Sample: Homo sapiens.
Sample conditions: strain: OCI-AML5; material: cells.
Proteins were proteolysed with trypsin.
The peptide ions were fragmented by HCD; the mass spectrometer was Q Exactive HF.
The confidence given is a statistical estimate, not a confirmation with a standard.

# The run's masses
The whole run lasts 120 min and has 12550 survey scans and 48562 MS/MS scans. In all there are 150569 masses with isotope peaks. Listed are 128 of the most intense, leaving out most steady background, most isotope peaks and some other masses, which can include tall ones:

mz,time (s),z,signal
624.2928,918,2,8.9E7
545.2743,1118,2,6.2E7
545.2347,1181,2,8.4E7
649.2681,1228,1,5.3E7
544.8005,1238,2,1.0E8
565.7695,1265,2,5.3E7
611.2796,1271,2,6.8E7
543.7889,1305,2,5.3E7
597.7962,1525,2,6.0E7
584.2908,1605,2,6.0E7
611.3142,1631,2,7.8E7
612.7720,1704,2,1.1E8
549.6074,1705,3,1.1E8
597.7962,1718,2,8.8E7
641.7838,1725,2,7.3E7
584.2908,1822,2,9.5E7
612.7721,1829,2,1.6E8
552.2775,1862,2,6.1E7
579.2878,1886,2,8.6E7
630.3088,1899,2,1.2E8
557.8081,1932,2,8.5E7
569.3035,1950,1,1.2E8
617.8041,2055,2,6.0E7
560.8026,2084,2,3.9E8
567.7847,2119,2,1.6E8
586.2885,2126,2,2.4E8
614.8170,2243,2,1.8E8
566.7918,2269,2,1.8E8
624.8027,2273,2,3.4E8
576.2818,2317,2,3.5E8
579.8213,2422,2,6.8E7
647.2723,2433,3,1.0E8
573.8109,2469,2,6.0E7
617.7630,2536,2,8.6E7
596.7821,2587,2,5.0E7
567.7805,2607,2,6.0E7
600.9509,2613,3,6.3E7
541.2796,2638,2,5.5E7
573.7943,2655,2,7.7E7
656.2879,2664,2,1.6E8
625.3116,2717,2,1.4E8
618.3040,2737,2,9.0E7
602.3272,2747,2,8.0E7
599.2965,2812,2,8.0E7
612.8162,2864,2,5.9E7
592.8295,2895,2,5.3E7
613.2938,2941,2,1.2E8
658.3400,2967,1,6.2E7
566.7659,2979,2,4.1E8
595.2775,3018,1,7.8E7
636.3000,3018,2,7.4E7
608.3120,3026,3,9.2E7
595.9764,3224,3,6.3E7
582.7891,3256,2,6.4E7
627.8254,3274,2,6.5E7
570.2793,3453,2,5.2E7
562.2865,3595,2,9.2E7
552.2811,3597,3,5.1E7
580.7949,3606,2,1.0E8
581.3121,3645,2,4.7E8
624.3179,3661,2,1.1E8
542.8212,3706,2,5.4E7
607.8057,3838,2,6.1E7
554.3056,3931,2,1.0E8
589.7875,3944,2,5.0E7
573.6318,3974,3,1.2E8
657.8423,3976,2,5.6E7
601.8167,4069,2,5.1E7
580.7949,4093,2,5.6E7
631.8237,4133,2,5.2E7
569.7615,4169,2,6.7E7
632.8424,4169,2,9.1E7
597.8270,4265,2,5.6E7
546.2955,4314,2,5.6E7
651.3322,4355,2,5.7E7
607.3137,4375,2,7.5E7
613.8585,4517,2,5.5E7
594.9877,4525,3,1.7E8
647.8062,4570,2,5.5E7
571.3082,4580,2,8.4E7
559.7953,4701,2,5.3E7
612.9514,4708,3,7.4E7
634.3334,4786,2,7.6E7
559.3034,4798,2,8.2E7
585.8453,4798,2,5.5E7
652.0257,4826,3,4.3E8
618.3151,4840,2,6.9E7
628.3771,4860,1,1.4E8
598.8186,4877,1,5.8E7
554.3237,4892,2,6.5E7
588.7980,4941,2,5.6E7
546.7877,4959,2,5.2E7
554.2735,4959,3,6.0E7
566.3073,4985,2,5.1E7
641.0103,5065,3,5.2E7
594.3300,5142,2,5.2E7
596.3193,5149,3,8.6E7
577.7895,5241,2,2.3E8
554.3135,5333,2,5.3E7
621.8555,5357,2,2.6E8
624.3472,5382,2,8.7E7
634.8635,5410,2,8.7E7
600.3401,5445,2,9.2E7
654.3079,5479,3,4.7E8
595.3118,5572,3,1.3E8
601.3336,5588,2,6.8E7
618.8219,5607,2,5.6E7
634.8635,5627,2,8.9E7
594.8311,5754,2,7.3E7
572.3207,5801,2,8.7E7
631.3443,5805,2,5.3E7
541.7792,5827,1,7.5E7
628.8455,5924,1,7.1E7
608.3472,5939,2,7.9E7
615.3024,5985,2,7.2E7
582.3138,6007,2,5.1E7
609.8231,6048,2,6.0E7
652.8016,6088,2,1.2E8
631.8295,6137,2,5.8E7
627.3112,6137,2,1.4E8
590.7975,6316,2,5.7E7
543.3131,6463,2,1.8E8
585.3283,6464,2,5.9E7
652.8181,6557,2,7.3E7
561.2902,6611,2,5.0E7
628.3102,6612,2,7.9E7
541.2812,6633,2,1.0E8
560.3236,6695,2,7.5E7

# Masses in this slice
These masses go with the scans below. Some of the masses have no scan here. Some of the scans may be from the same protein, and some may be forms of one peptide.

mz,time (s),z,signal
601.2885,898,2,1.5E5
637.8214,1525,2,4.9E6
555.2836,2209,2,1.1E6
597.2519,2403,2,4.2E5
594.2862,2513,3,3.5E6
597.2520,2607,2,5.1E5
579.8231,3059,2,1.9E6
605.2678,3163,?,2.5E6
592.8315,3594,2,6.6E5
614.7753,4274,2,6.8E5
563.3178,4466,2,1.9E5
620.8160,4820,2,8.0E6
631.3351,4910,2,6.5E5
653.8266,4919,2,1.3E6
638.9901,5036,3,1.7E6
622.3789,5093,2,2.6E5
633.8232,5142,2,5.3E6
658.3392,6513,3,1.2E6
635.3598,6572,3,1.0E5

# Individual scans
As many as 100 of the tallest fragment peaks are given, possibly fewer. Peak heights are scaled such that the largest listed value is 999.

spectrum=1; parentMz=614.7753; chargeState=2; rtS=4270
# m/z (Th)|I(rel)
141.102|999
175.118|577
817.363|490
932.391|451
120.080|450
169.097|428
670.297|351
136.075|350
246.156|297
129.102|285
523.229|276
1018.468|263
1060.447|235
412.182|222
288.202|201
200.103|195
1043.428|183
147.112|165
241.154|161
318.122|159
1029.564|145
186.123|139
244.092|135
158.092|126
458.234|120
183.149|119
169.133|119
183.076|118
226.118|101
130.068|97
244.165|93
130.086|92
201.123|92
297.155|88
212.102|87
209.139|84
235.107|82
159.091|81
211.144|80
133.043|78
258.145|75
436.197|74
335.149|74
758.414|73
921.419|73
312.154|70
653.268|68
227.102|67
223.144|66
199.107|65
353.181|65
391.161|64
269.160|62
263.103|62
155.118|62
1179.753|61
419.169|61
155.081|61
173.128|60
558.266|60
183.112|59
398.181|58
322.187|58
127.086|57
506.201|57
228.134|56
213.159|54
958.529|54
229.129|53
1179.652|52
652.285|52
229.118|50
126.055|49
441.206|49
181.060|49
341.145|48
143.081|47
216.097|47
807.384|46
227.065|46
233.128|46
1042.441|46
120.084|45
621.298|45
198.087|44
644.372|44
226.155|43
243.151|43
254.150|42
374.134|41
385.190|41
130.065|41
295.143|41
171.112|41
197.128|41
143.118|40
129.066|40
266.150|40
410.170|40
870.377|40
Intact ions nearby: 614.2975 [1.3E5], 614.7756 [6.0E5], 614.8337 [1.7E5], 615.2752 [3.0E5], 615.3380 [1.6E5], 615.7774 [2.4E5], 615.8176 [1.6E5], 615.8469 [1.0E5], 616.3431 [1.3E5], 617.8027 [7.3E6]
Proposed peptide: [Delta:H(2)C(2)]-AAQDFFSTC[Carbamidomethyl]R (confidence 85%)
Protein: Uroporphyrinogen decarboxylase (UROD, P06132)
Peak annotations: imm F 120.080; imm C(cam) 133.043; a2 141.102; y1-NH3 158.092; b2 169.097; y1 175.118; int. AQ 200.103; int. QD-CO 216.097; int. FS 235.107; int. QD 244.092; int. DF 263.103; a3 269.160; int. FF 295.143; b3 297.155; y2-NH3 318.122; y2 335.149; int. QDF 391.161; int. DFF 410.170; b4 412.182; y3-NH3 419.169; y3 436.197; y4-NH3 506.201; y4 523.229; y5-H2O 652.285; y5-NH3 653.268; y5 670.297; y6 817.363; y7 932.391; y8-H2O 1042.441; y8-NH3 1043.428; y8 1060.447

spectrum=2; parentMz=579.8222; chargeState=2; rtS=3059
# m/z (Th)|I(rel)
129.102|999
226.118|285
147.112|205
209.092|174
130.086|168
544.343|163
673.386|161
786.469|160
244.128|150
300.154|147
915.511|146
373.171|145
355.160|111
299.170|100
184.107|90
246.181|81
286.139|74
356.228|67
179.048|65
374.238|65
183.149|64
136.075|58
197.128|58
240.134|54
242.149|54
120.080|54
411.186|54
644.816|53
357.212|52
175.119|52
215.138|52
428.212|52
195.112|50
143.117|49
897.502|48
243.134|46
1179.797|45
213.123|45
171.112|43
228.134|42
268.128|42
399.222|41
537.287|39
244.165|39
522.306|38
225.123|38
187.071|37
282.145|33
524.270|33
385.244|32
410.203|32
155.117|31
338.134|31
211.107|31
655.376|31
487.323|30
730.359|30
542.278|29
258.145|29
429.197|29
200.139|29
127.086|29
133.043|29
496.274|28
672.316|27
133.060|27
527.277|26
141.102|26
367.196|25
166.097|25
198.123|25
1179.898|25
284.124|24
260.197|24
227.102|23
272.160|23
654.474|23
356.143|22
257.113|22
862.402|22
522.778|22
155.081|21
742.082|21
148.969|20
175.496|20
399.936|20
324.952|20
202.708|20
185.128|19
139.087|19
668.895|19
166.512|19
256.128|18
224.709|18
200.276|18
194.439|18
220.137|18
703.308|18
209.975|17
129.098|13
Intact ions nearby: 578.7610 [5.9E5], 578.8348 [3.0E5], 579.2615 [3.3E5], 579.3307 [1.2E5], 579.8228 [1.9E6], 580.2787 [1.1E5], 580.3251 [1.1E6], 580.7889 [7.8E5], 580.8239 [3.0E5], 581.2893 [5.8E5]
Proposed peptide: DKELEGLQVK (confidence 99%)
Protein: Alpha-taxilin (TXLNA, P40222)
Peak annotations: y1-H2O 129.102; y1-NH3 130.086; y1 147.112; b2-H2O 226.118; b2-NH3 227.102; b2 244.128; y2 246.181; int. LEG-H2O 282.145; int. GLQ 299.170; int. LEG 300.154; b3-H2O 355.160; b3-NH3 356.143; y3-H2O 356.228; y3-NH3 357.212; b3 373.171; y3 374.238; int. EGLQ 428.212; int. ELEG 429.197; y4 487.323; y9(2+) 522.306; y5 544.343; y6-H2O 655.376; b6 672.316; y6 673.386; y7 786.469; y8-H2O 897.502; y8 915.511

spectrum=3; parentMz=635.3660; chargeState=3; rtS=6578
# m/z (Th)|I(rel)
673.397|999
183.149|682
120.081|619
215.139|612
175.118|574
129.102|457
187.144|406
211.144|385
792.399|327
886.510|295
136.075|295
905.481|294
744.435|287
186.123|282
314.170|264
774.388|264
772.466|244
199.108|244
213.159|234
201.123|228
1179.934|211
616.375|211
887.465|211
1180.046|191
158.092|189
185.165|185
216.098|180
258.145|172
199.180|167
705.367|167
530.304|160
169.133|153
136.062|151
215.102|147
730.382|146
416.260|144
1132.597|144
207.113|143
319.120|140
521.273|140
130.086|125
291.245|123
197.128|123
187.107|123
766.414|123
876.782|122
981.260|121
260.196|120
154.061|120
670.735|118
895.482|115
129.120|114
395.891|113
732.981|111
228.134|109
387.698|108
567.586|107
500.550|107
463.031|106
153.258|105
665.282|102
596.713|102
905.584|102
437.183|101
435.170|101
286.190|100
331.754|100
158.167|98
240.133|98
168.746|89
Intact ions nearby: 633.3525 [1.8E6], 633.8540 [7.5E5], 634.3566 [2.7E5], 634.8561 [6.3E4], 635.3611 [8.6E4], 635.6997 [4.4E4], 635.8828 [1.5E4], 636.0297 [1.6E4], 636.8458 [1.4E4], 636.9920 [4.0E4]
Proposed peptide: [Delta:H(2)C(2)]-ALVSHNGSLINVGSLLQR (confidence 85%)
Protein: Cell cycle and apoptosis regulator protein 2 (CCAR2, Q8N163)
Peak annotations: y1-NH3 158.092; y1 175.118; a2 183.149; b2 211.144; int. GSL-H2O 240.133; int. GSL 258.145; b8-H2O(2+) 387.698; y3 416.260; y5 616.375; y6 673.397; b7 705.367; y7 772.466; b8-H2O 774.388; b8 792.399; y8 886.510; b9-H2O 887.465; b9 905.481

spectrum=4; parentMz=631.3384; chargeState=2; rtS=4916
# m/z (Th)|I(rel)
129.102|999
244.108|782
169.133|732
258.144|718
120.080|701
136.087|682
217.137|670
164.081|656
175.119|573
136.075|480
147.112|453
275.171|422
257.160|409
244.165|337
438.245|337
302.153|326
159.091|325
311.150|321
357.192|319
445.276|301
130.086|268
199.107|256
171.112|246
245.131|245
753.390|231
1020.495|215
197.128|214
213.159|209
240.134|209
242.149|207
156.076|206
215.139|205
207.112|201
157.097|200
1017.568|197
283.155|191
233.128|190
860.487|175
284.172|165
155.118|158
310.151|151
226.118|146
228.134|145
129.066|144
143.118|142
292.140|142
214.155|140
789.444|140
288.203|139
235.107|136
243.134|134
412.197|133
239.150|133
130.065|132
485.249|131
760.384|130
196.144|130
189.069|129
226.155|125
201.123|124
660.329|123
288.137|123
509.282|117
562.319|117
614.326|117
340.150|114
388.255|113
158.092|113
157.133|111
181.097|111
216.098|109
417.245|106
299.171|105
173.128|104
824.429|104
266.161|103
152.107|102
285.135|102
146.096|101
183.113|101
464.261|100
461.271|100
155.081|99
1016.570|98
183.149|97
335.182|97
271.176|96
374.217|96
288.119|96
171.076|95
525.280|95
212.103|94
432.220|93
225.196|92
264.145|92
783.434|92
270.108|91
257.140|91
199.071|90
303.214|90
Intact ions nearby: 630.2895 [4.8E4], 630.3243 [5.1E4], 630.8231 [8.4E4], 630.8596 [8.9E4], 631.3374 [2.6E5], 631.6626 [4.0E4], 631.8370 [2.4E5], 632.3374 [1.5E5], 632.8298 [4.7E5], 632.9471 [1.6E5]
Proposed peptide: [Delta:H(2)C(2)]-HFTILDAPGHK (confidence 85%)
Protein: Eukaryotic peptide chain release factor GTP-binding subunit ERF3B (GSPT2, Q8IYD1) (or a close relative)
Peak annotations: imm F 120.080; y1-H2O 129.102; y1-NH3 130.086; a1 136.087; y1 147.112; b1 164.081; int. APG 226.118; y2-H2O 266.161; a2 283.155; y2 284.172; int. PGH 292.140; b2 311.150; b3 412.197; y4 438.245; y5 509.282; b4 525.280; b6 753.390; b7 824.429

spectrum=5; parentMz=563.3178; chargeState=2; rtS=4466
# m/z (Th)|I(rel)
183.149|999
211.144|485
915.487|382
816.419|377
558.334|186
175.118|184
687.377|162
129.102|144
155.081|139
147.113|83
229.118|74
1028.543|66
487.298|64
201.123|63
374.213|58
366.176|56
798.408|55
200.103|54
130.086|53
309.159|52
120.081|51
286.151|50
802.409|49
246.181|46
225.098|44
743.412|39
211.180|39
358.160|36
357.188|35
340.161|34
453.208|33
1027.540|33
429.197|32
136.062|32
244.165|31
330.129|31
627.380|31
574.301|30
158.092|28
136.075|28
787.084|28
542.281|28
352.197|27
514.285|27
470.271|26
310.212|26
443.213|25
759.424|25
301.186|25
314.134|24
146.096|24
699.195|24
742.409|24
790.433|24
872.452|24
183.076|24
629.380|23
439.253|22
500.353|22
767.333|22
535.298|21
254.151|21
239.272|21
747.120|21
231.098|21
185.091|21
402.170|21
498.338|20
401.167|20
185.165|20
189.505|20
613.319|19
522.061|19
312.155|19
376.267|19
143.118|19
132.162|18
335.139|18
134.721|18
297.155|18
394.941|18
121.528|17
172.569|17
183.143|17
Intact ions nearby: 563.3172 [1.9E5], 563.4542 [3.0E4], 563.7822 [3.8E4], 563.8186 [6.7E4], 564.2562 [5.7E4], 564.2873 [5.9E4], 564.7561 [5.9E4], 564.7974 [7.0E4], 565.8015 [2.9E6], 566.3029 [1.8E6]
Proposed peptide: [Delta:H(2)C(2)]-ALVEEALAQR (confidence 85%)
Protein: MYG1 exonuclease (MYG1, Q9HB07)
Peak annotations: y1-NH3 158.092; y1 175.118; a2 183.149; int. AQ 200.103; int. VE-CO 201.123; b2 211.144; int. VE 229.118; y2-NH3 286.151; b3 310.212; int. EEA 330.129; y3-NH3 357.188; int. VEE 358.160; y3 374.213; int. VEEA 429.197; b4 439.253; int. EEAL 443.213; y4-NH3 470.271; y4 487.298; y5 558.334; y6 687.377; y7-H2O 798.408; y7 816.419; y8 915.487

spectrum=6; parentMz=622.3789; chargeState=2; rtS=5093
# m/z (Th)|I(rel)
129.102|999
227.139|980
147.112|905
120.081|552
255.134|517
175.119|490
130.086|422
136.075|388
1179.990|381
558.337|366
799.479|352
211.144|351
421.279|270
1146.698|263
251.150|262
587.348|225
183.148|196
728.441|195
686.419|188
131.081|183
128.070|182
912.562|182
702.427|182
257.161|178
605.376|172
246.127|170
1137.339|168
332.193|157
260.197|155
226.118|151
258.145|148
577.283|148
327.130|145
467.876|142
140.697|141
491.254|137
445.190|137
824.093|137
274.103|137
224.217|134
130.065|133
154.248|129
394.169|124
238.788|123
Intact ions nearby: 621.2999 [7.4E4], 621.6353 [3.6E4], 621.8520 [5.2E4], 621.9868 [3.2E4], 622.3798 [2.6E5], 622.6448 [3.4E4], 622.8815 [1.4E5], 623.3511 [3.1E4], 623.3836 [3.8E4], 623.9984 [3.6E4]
Proposed peptide: PPLLHVAALGQK (confidence 95%)
Protein: Cell cycle and apoptosis regulator protein 2 (CCAR2, Q8N163)
Peak annotations: y1-H2O 129.102; y1-NH3 130.086; y1 147.112; y2-H2O 257.161; y2-NH3 258.145; y3 332.193; b4 421.279; b5 558.337; y6 587.348; y7 686.419; b7 728.441; b8 799.479; b9 912.562; y11 1146.698

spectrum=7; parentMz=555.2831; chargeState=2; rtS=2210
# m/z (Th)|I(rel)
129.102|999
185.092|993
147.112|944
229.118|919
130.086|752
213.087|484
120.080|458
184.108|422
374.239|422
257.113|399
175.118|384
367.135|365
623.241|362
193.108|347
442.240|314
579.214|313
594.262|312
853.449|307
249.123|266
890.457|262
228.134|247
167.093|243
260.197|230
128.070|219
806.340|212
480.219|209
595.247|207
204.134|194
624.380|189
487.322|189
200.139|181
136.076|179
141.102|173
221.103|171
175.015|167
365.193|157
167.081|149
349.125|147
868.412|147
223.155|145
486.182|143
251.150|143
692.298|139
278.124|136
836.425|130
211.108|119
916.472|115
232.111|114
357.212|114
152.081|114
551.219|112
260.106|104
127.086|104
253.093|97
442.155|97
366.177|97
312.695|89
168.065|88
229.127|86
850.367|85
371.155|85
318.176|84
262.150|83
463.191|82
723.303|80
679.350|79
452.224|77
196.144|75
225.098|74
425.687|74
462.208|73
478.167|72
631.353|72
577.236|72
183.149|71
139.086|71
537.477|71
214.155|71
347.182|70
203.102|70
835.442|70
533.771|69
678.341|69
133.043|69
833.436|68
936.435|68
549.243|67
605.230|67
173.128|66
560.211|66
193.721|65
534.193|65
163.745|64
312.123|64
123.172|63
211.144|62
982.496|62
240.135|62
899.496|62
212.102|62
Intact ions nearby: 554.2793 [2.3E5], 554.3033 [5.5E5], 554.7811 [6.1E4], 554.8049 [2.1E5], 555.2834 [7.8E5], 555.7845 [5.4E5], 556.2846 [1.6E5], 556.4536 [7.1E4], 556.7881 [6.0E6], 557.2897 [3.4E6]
Proposed peptide: [Delta:H(2)C(2)]-TENDHINLK (confidence 90%)
Protein: Small ubiquitin-related modifier 3 (SUMO3, P55854)
Peak annotations: b1 128.070; y1-H2O 129.102; y1-NH3 130.086; y1 147.112; a2 229.118; b2 257.113; y2 260.197; b5(2+) 312.123; y5(2+) 312.695; y3-NH3 357.212; int. HIN 365.193; int. DHI 366.177; int. NDH 367.135; b3 371.155; y3 374.239; b7(2+) 425.687; int. NDHI 480.219; b4 486.182; y4 487.322; a5 595.247; b5-H2O 605.230; b5 623.241; y5 624.380; y7-H2O 835.442; y7-NH3 836.425; b7 850.367; y7 853.449; y8 982.496

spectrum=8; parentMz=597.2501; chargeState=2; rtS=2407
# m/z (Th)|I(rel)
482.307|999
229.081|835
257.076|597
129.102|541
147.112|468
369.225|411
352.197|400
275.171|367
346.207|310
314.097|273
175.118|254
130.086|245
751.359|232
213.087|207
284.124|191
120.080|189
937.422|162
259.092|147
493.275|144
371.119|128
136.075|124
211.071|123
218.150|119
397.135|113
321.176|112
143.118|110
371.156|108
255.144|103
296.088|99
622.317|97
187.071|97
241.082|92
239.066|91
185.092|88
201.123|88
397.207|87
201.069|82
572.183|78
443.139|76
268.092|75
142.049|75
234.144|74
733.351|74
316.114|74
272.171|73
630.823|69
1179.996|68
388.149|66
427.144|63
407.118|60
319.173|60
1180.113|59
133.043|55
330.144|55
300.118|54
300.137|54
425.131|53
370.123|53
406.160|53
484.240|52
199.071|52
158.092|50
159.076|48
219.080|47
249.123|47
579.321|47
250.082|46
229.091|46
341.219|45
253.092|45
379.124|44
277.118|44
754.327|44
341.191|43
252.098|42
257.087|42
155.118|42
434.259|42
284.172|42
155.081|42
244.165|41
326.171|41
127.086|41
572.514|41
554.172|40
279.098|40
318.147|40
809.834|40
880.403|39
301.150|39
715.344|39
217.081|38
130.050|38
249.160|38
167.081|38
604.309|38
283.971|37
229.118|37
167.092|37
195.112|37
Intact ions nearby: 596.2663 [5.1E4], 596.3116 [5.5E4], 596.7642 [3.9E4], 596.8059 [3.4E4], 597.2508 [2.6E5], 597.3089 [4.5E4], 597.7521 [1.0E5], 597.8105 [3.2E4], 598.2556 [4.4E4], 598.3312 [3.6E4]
Proposed peptide: [Delta:H(2)C(2)]-DDGEEEFAGAK (confidence 70%)
Protein: Cell cycle and apoptosis regulator protein 2 (CCAR2, Q8N163), if the peptide is right
Peak annotations: imm F 120.080; y1-H2O 129.102; y1-NH3 130.086; b1 142.049; y1 147.112; y2-NH3 201.123; y2 218.150; a2 229.081; b2-H2O 239.066; b2 257.076; y3 275.171; b3-H2O 296.088; b3 314.097; int. GEE 316.114; y4 346.207; int. EEF-H2O 388.149; int. EEF 406.160; b4-H2O 425.131; b4 443.139; y5 493.275; b5-H2O 554.172; b5 572.183; y6-H2O 604.309; y6 622.317; y7-H2O 733.351; y7 751.359; y8 880.403; y9 937.422

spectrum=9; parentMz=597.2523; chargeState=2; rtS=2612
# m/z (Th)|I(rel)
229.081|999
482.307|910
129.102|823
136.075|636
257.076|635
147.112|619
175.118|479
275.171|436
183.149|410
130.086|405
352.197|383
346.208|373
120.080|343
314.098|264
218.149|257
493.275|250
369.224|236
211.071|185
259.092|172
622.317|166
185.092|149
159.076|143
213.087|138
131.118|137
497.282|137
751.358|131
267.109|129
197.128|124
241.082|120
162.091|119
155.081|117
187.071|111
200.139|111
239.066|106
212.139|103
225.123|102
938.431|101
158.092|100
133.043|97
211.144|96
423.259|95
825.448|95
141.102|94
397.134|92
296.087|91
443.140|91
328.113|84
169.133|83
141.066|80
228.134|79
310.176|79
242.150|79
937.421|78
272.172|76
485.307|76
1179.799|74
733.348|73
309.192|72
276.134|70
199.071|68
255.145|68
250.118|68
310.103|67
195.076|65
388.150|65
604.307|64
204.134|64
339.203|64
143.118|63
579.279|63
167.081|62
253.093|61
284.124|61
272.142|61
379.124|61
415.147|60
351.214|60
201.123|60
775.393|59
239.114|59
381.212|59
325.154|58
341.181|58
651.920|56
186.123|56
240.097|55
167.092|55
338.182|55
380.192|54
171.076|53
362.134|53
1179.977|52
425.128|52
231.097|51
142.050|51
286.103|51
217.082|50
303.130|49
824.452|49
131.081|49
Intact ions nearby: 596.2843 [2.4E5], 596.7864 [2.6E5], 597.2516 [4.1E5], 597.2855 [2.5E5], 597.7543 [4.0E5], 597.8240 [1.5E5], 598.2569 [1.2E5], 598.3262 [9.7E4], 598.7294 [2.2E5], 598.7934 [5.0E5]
Proposed peptide: [Delta:H(2)C(2)]-DDGEEEFAGAK (confidence 85%)
Protein: Cell cycle and apoptosis regulator protein 2 (CCAR2, Q8N163)
Peak annotations: imm F 120.080; y1-H2O 129.102; y1-NH3 130.086; b1 142.050; y1 147.112; y2-H2O 200.139; y2-NH3 201.123; y2 218.149; a2 229.081; b2-H2O 239.066; b2 257.076; y3 275.171; int. FAG 276.134; a3 286.103; b3-H2O 296.087; b3 314.098; y4 346.208; a4 415.147; b4-H2O 425.128; b4 443.140; y5 493.275; y6-H2O 604.307; y6 622.317; y7-H2O 733.348; y7 751.358; y9 937.421

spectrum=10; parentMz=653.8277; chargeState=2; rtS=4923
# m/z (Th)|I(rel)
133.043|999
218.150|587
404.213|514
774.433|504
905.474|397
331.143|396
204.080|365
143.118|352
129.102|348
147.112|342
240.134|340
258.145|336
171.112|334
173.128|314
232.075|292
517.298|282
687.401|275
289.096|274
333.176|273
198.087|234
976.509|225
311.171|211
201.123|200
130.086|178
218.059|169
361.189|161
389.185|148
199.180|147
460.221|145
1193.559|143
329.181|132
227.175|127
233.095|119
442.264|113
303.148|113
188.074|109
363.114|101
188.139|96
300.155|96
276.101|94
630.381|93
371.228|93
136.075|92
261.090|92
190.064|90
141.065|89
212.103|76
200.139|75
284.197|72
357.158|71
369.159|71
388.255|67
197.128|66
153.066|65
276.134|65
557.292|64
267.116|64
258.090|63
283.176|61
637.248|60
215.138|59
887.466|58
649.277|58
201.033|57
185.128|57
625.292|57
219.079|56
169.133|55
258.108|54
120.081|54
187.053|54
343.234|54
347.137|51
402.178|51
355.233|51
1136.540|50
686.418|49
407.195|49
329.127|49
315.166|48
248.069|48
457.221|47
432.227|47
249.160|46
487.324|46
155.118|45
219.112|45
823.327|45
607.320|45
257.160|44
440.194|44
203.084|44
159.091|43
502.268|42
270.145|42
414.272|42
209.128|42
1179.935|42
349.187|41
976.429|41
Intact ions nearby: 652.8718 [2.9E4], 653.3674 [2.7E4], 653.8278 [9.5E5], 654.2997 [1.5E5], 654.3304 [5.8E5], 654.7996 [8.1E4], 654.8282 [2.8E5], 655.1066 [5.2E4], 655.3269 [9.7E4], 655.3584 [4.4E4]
Proposed peptide: IGC[Carbamidomethyl]AMSGLIADAK (confidence 99%)
Protein: Proteasome subunit alpha type-5 (PSMA5, P28066)
Peak annotations: y1-H2O 129.102; y1-NH3 130.086; imm C(cam) 133.043; a2 143.118; y1 147.112; b2 171.112; y2-H2O 200.139; y2-NH3 201.123; y2 218.150; int. SGL-H2O 240.134; int. MSG-H2O 258.090; int. ADA 258.108; int. SGL 258.145; int. MSG 276.101; int. GLI 284.197; int. GC[Carbamidomethyl]A 289.096; int. IAD 300.155; a3 303.148; y3-H2O 315.166; b3 331.143; y3 333.176; int. AMSG 347.137; int. GLIA 355.233; int. C[Carbamidomethyl]AM 363.114; int. SGLI 371.228; int. MSGL 389.185; b4 402.178; y4 404.213; y5 517.298; y6 630.381; y7 687.401; y8 774.433; y9-H2O 887.466; y9 905.474; y10 976.509; y11 1136.540; y12 1193.559

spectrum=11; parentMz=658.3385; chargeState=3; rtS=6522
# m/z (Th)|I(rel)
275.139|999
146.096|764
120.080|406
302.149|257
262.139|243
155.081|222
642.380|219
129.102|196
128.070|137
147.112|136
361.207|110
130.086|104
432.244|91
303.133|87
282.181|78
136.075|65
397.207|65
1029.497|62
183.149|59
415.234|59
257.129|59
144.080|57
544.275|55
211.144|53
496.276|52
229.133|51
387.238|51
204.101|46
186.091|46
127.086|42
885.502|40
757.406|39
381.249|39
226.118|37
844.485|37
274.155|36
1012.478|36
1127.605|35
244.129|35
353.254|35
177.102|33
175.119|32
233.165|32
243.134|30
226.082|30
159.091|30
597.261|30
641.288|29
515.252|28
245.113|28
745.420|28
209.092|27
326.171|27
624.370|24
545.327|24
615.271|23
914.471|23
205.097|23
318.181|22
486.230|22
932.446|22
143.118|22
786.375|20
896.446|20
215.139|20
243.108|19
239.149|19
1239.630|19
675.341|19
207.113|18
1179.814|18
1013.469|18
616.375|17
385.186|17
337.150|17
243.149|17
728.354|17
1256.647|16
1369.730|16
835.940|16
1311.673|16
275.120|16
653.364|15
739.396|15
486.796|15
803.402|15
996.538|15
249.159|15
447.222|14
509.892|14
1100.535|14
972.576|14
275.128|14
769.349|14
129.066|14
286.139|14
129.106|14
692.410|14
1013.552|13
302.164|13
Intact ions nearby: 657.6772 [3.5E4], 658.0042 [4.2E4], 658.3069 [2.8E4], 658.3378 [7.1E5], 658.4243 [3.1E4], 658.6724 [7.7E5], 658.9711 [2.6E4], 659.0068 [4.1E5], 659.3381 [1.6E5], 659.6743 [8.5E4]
Proposed peptide: [Delta:H(2)C(2)]-EFPGFLENQKDPLAVDK (confidence 85%)
Protein: Protein S100-A10 (S100A10, P60903)
Peak annotations: imm F 120.080; int. PG-CO 127.086; a1 128.070; y1-H2O 129.102; y1-NH3 130.086; y1 147.112; int. PG 155.081; int. GF-CO 177.102; int. PL-CO 183.149; int. GF 205.097; int. PL 211.144; int. LE-CO 215.139; int. NQ 243.108; int. LE 243.134; y2-H2O 244.129; y2-NH3 245.113; y2 262.139; a2 275.139; int. PLA 282.181; int. AVD 286.139; int. FPG 302.149; b2 303.133; int. GFL 318.181; int. DPL 326.171; y3 361.207; int. PLAV 381.249; int. DPLA 397.207; int. PGFL 415.234; y4 432.244; int. GFLE 447.222; int. NQKD 486.230; int. PLAVD 496.276; int. PGFLE 544.275; y5 545.327; y6-H2O 624.370; y6 642.380; y7-H2O 739.396; y7 757.406; y15(2+) 835.940; y8 885.502; y9-NH3 996.538; y9 1013.552; y10 1127.605; y11-NH3 1239.630; y11 1256.647; y12 1369.730

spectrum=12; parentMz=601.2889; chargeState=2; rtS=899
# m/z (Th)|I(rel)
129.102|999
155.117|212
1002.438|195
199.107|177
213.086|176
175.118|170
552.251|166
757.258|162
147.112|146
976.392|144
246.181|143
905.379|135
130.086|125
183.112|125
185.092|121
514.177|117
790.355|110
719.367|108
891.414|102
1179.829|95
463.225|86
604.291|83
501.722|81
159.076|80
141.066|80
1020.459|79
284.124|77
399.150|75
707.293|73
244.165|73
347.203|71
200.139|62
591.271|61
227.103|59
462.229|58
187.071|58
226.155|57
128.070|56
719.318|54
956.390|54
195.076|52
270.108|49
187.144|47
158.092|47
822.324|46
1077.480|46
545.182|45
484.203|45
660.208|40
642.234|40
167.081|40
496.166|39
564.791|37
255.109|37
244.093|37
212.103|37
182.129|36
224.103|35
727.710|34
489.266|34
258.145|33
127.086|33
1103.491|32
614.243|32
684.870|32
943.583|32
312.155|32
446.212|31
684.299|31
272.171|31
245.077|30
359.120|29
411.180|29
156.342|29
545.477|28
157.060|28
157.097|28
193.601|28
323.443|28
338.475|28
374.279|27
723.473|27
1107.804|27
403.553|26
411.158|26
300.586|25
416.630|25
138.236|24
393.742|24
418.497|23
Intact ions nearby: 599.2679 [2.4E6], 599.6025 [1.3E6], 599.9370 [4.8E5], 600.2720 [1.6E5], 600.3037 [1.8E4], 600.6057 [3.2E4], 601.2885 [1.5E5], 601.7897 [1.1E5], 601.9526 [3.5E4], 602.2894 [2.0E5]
Proposed peptide: KAPDADDQDVK (confidence 99%)
Protein: Zinc finger protein 830 (ZNF830, Q96NB3)
Peak annotations: y1-H2O 129.102; y1-NH3 130.086; y1 147.112; b2-H2O 182.129; b2-NH3 183.112; b2 200.139; y2 246.181; int. APD 284.124; int. DDQ 359.120; int. PDAD 399.150; y4 489.266; y9(2+) 501.722; int. PDADD 514.177; y5 604.291; int. PDADDQ 642.234; y6 719.318; y7 790.355; y8 905.379; b9 956.390; y9 1002.438

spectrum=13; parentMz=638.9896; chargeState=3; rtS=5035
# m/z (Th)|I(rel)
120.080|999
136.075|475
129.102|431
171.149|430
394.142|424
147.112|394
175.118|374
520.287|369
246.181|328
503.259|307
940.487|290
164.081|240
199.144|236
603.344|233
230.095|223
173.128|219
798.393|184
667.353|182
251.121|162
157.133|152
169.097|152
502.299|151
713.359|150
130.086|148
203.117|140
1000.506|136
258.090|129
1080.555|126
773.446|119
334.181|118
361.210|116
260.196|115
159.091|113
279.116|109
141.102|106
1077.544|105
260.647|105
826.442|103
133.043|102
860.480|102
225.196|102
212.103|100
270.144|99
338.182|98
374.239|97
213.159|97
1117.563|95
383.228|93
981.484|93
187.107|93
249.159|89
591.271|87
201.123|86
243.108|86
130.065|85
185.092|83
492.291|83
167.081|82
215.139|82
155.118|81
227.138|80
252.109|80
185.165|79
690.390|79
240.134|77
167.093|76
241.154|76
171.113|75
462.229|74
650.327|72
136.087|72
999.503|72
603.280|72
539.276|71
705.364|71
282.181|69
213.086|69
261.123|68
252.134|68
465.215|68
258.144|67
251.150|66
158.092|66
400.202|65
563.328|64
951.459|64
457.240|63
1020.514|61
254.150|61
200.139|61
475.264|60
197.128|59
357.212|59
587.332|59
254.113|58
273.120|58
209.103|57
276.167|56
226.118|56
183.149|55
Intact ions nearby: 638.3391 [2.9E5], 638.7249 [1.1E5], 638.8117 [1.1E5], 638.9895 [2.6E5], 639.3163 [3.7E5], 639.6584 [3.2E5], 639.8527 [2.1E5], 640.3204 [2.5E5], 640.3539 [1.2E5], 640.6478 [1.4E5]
Proposed peptide: [Delta:H(2)C(2)]-KDIHFMPC[Carbamidomethyl]SGLTGANIK (confidence 45%) / [Delta:H(2)C(2)]-KDIHFMPC[Carbamidomethyl]SGLTGANLK (confidence 45%)
Protein: Eukaryotic peptide chain release factor GTP-binding subunit ERF3B (GSPT2, Q8IYD1) (or a close relative)
Peak annotations, assuming the first: imm F 120.080; y1-H2O 129.102; y1-NH3 130.086; imm C(cam) 133.043; y1 147.112; b1 155.118; int. SGL-H2O 240.134; int. GAN 243.108; b2-H2O 252.134; int. SGL 258.144; y2 260.196; b4(2+) 260.647; b2 270.144; b5(2+) 334.181; y3-NH3 357.212; y3 374.239; b3 383.228; a4 492.291; y5 502.299; b4-NH3 503.259; b4 520.287; y6 603.344; b5-NH3 650.327; b5 667.353; y8 773.446; b6 798.393; y9 860.480; y10 1020.514; y11 1117.563

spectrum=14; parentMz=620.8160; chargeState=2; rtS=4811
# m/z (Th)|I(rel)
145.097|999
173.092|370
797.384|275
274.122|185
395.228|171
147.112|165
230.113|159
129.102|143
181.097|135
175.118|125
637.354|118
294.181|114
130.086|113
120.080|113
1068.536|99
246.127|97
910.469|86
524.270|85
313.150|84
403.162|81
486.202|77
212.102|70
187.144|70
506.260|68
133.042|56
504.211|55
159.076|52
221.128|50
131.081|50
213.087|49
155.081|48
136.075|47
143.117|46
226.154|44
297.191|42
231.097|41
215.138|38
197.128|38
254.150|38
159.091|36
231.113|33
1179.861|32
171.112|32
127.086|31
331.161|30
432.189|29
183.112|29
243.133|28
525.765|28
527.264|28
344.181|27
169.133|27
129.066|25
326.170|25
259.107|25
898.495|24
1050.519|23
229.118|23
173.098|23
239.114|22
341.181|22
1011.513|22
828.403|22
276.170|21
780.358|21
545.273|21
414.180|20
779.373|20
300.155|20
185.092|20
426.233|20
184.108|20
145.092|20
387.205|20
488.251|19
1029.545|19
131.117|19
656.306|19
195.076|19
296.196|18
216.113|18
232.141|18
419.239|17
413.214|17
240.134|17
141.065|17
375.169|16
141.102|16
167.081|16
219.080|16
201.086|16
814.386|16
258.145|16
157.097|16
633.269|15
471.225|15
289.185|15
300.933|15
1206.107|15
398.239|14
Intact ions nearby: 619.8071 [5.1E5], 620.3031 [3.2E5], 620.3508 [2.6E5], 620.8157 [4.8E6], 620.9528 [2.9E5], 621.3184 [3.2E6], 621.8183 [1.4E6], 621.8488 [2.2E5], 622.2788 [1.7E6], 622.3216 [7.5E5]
Proposed peptide: TAGTIC[Carbamidomethyl]LETFK (confidence 99%)
Protein: Eukaryotic peptide chain release factor GTP-binding subunit ERF3B (GSPT2, Q8IYD1) (or a close relative)
Peak annotations: imm F 120.080; int. AG 129.066; y1-H2O 129.102; y1-NH3 130.086; int. GT-CO 131.081; imm C(cam) 133.042; int. GT-H2O 141.065; a2 145.097; y1 147.112; b2-H2O 155.081; int. GT 159.076; b2 173.092; int. TI-CO 187.144; int. TI-H2O 197.128; b3-H2O 212.102; int. ET-H2O 213.087; int. TI 215.138; b3 230.113; int. ET 231.097; int. LE 243.133; int. IC[Carbamidomethyl]-CO 246.127; int. IC[Carbamidomethyl] 274.122; y2-H2O 276.170; y2 294.181; b4-H2O 313.150; int. LET-H2O 326.170; b4 331.161; int. LET 344.181; int. TIC[Carbamidomethyl] 375.169; int. IC[Carbamidomethyl]L 387.205; y3 395.228; int. C[Carbamidomethyl]LE 403.162; b5-H2O 426.233; int. GTIC[Carbamidomethyl] 432.189; int. TIC[Carbamidomethyl]L 488.251; int. C[Carbamidomethyl]LET 504.211; y8(2+) 506.260; y4 524.270; y9-H2O(2+) 525.765; y5 637.354; y6-H2O 779.373; y6-NH3 780.358; y6 797.384; y7 910.469; y8 1011.513; y9-H2O 1050.519; y9 1068.536

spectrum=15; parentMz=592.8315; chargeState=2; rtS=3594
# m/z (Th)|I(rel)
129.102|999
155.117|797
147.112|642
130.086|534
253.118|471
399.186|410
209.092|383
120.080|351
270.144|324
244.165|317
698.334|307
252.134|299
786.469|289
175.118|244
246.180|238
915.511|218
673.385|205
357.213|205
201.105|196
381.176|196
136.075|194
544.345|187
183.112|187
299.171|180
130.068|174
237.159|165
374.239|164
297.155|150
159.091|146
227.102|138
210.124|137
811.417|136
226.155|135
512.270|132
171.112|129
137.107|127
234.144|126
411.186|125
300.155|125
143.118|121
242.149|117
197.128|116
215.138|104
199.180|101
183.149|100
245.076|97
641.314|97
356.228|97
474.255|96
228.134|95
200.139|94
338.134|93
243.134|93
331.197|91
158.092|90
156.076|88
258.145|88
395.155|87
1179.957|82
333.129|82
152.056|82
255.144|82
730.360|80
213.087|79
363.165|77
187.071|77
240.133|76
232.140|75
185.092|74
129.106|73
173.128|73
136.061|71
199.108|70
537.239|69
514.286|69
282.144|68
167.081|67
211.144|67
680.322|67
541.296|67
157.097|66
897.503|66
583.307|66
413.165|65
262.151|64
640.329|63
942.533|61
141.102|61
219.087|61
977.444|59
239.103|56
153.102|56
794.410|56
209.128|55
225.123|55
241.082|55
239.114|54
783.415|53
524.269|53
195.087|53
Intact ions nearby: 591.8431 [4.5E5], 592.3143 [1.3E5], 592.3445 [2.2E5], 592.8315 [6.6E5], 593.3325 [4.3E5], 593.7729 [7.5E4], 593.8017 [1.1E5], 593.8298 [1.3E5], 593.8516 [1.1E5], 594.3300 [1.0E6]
Against scan 2, this peptide measures about 26.02 Da heavier. Recurring here: that scan's y1, y2, y3, y5, y6, y7 and y8. Moved by the same mass: that scan's b2 to 270.144, b3 to 399.186, b6 to 698.334.
Proposed peptide: [Delta:H(2)C(2)]-DKELEGLQVK (confidence 90%)
Protein: Alpha-taxilin (TXLNA, P40222)
Peak annotations: y1-H2O 129.102; y1-NH3 130.086; y1 147.112; a2 242.149; y2 246.180; b2-H2O 252.134; b2-NH3 253.118; b2 270.144; int. LEG-H2O 282.144; int. GLQ 299.171; int. LEG 300.155; y3-H2O 356.228; y3-NH3 357.213; y3 374.239; b3-H2O 381.176; b3 399.186; b4 512.270; y5 544.345; b5 641.314; y6 673.385; b6-H2O 680.322; b6 698.334; y7 786.469; b7 811.417; y8-H2O 897.503; y8 915.511

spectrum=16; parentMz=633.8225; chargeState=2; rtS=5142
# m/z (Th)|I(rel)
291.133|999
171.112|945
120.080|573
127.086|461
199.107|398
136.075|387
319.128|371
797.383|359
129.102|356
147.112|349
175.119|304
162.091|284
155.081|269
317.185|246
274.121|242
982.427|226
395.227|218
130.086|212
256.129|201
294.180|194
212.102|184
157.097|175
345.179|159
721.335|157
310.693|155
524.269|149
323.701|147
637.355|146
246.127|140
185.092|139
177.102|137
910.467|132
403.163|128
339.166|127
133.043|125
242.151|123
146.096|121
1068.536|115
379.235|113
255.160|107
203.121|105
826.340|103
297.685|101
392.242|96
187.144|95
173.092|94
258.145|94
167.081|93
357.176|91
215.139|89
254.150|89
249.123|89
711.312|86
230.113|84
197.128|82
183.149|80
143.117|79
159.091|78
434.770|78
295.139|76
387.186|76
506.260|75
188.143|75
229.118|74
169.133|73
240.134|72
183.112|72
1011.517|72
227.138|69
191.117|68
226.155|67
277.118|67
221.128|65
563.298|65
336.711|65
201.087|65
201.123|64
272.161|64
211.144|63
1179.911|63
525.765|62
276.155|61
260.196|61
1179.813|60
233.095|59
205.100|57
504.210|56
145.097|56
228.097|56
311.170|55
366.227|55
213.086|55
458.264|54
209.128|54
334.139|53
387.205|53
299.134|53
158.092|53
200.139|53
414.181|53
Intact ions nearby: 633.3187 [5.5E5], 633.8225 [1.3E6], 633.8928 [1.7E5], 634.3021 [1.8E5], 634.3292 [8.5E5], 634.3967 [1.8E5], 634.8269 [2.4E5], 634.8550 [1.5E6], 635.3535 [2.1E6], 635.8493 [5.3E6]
Against scan 14, the neutral mass is about 26.01 Da heavier. Recurring here: scan 14's y3, y4, y5, y6, y7, y8, y8(2+) and y9. Moved by the same mass: that scan's b2 to 199.107, b3 to 256.129, b4 to 357.176.
Proposed peptide: [Delta:H(2)C(2)]-TAGTIC[Carbamidomethyl]LETFK (confidence 85%)
Protein: Eukaryotic peptide chain release factor GTP-binding subunit ERF3B (GSPT2, Q8IYD1) (or a close relative)
Peak annotations: imm F 120.080; y1-H2O 129.102; y1-NH3 130.086; imm C(cam) 133.043; y1 147.112; a2 171.112; b2 199.107; int. AGT-H2O 212.102; int. AGT 230.113; int. GTI-H2O 254.150; b3 256.129; int. GTI 272.161; y2 294.180; b4-H2O 339.166; b4 357.176; int. IC[Carbamidomethyl]L 387.205; y3 395.227; int. C[Carbamidomethyl]LE 403.163; int. C[Carbamidomethyl]LET 504.210; y8(2+) 506.260; y4 524.269; y9-H2O(2+) 525.765; y5 637.355; y6 797.383; y7 910.467; y8 1011.517; y9 1068.536

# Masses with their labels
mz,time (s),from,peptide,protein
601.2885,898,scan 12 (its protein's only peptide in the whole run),KAPDADDQDVK,ZNF830 (rests on one peptide)
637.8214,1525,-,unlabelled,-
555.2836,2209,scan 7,[Delta:H(2)C(2)]-TENDHINLK,SUMO3
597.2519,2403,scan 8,[Delta:H(2)C(2)]-DDGEEEFAGAK (uncertain),"CCAR2, if the peptide is right"
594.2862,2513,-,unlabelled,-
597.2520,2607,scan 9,[Delta:H(2)C(2)]-DDGEEEFAGAK,CCAR2
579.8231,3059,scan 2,DKELEGLQVK,TXLNA
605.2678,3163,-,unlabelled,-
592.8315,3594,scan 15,[Delta:H(2)C(2)]-DKELEGLQVK,TXLNA
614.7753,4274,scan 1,[Delta:H(2)C(2)]-AAQDFFSTC[Carbamidomethyl]R,UROD
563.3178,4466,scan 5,[Delta:H(2)C(2)]-ALVEEALAQR,MYG1
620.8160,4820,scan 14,TAGTIC[Carbamidomethyl]LETFK,GSPT2 (or a close relative)
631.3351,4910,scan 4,[Delta:H(2)C(2)]-HFTILDAPGHK,GSPT2 (or a close relative)
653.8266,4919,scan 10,IGC[Carbamidomethyl]AMSGLIADAK,PSMA5
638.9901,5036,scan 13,[Delta:H(2)C(2)]-KDIHFMPC[Carbamidomethyl]SGLTGANIK (I or L uncertain),GSPT2 (or a close relative)
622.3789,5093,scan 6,PPLLHVAALGQK,CCAR2
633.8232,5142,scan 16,[Delta:H(2)C(2)]-TAGTIC[Carbamidomethyl]LETFK,GSPT2 (or a close relative)
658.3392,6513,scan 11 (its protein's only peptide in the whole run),[Delta:H(2)C(2)]-EFPGFLENQKDPLAVDK,S100A10 (rests on one peptide)
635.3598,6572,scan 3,[Delta:H(2)C(2)]-ALVSHNGSLINVGSLLQR,CCAR2

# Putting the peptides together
- Scans 3, 6 and 9: 3 peptides of Cell cycle and apoptosis regulator protein 2 (CCAR2, Q8N163). These scans cover residues 127-138, 657-667 and 801-818 of its 923 residues. Scan 8 may belong here too.
- Scans 4, 13, 14 and 16: 3 peptides of Eukaryotic peptide chain release factor GTP-binding subunit ERF3B (GSPT2, Q8IYD1). These scans cover residues 282-292, 383-399 and 588-598 of its 628 residues. Each could also come from a close relative.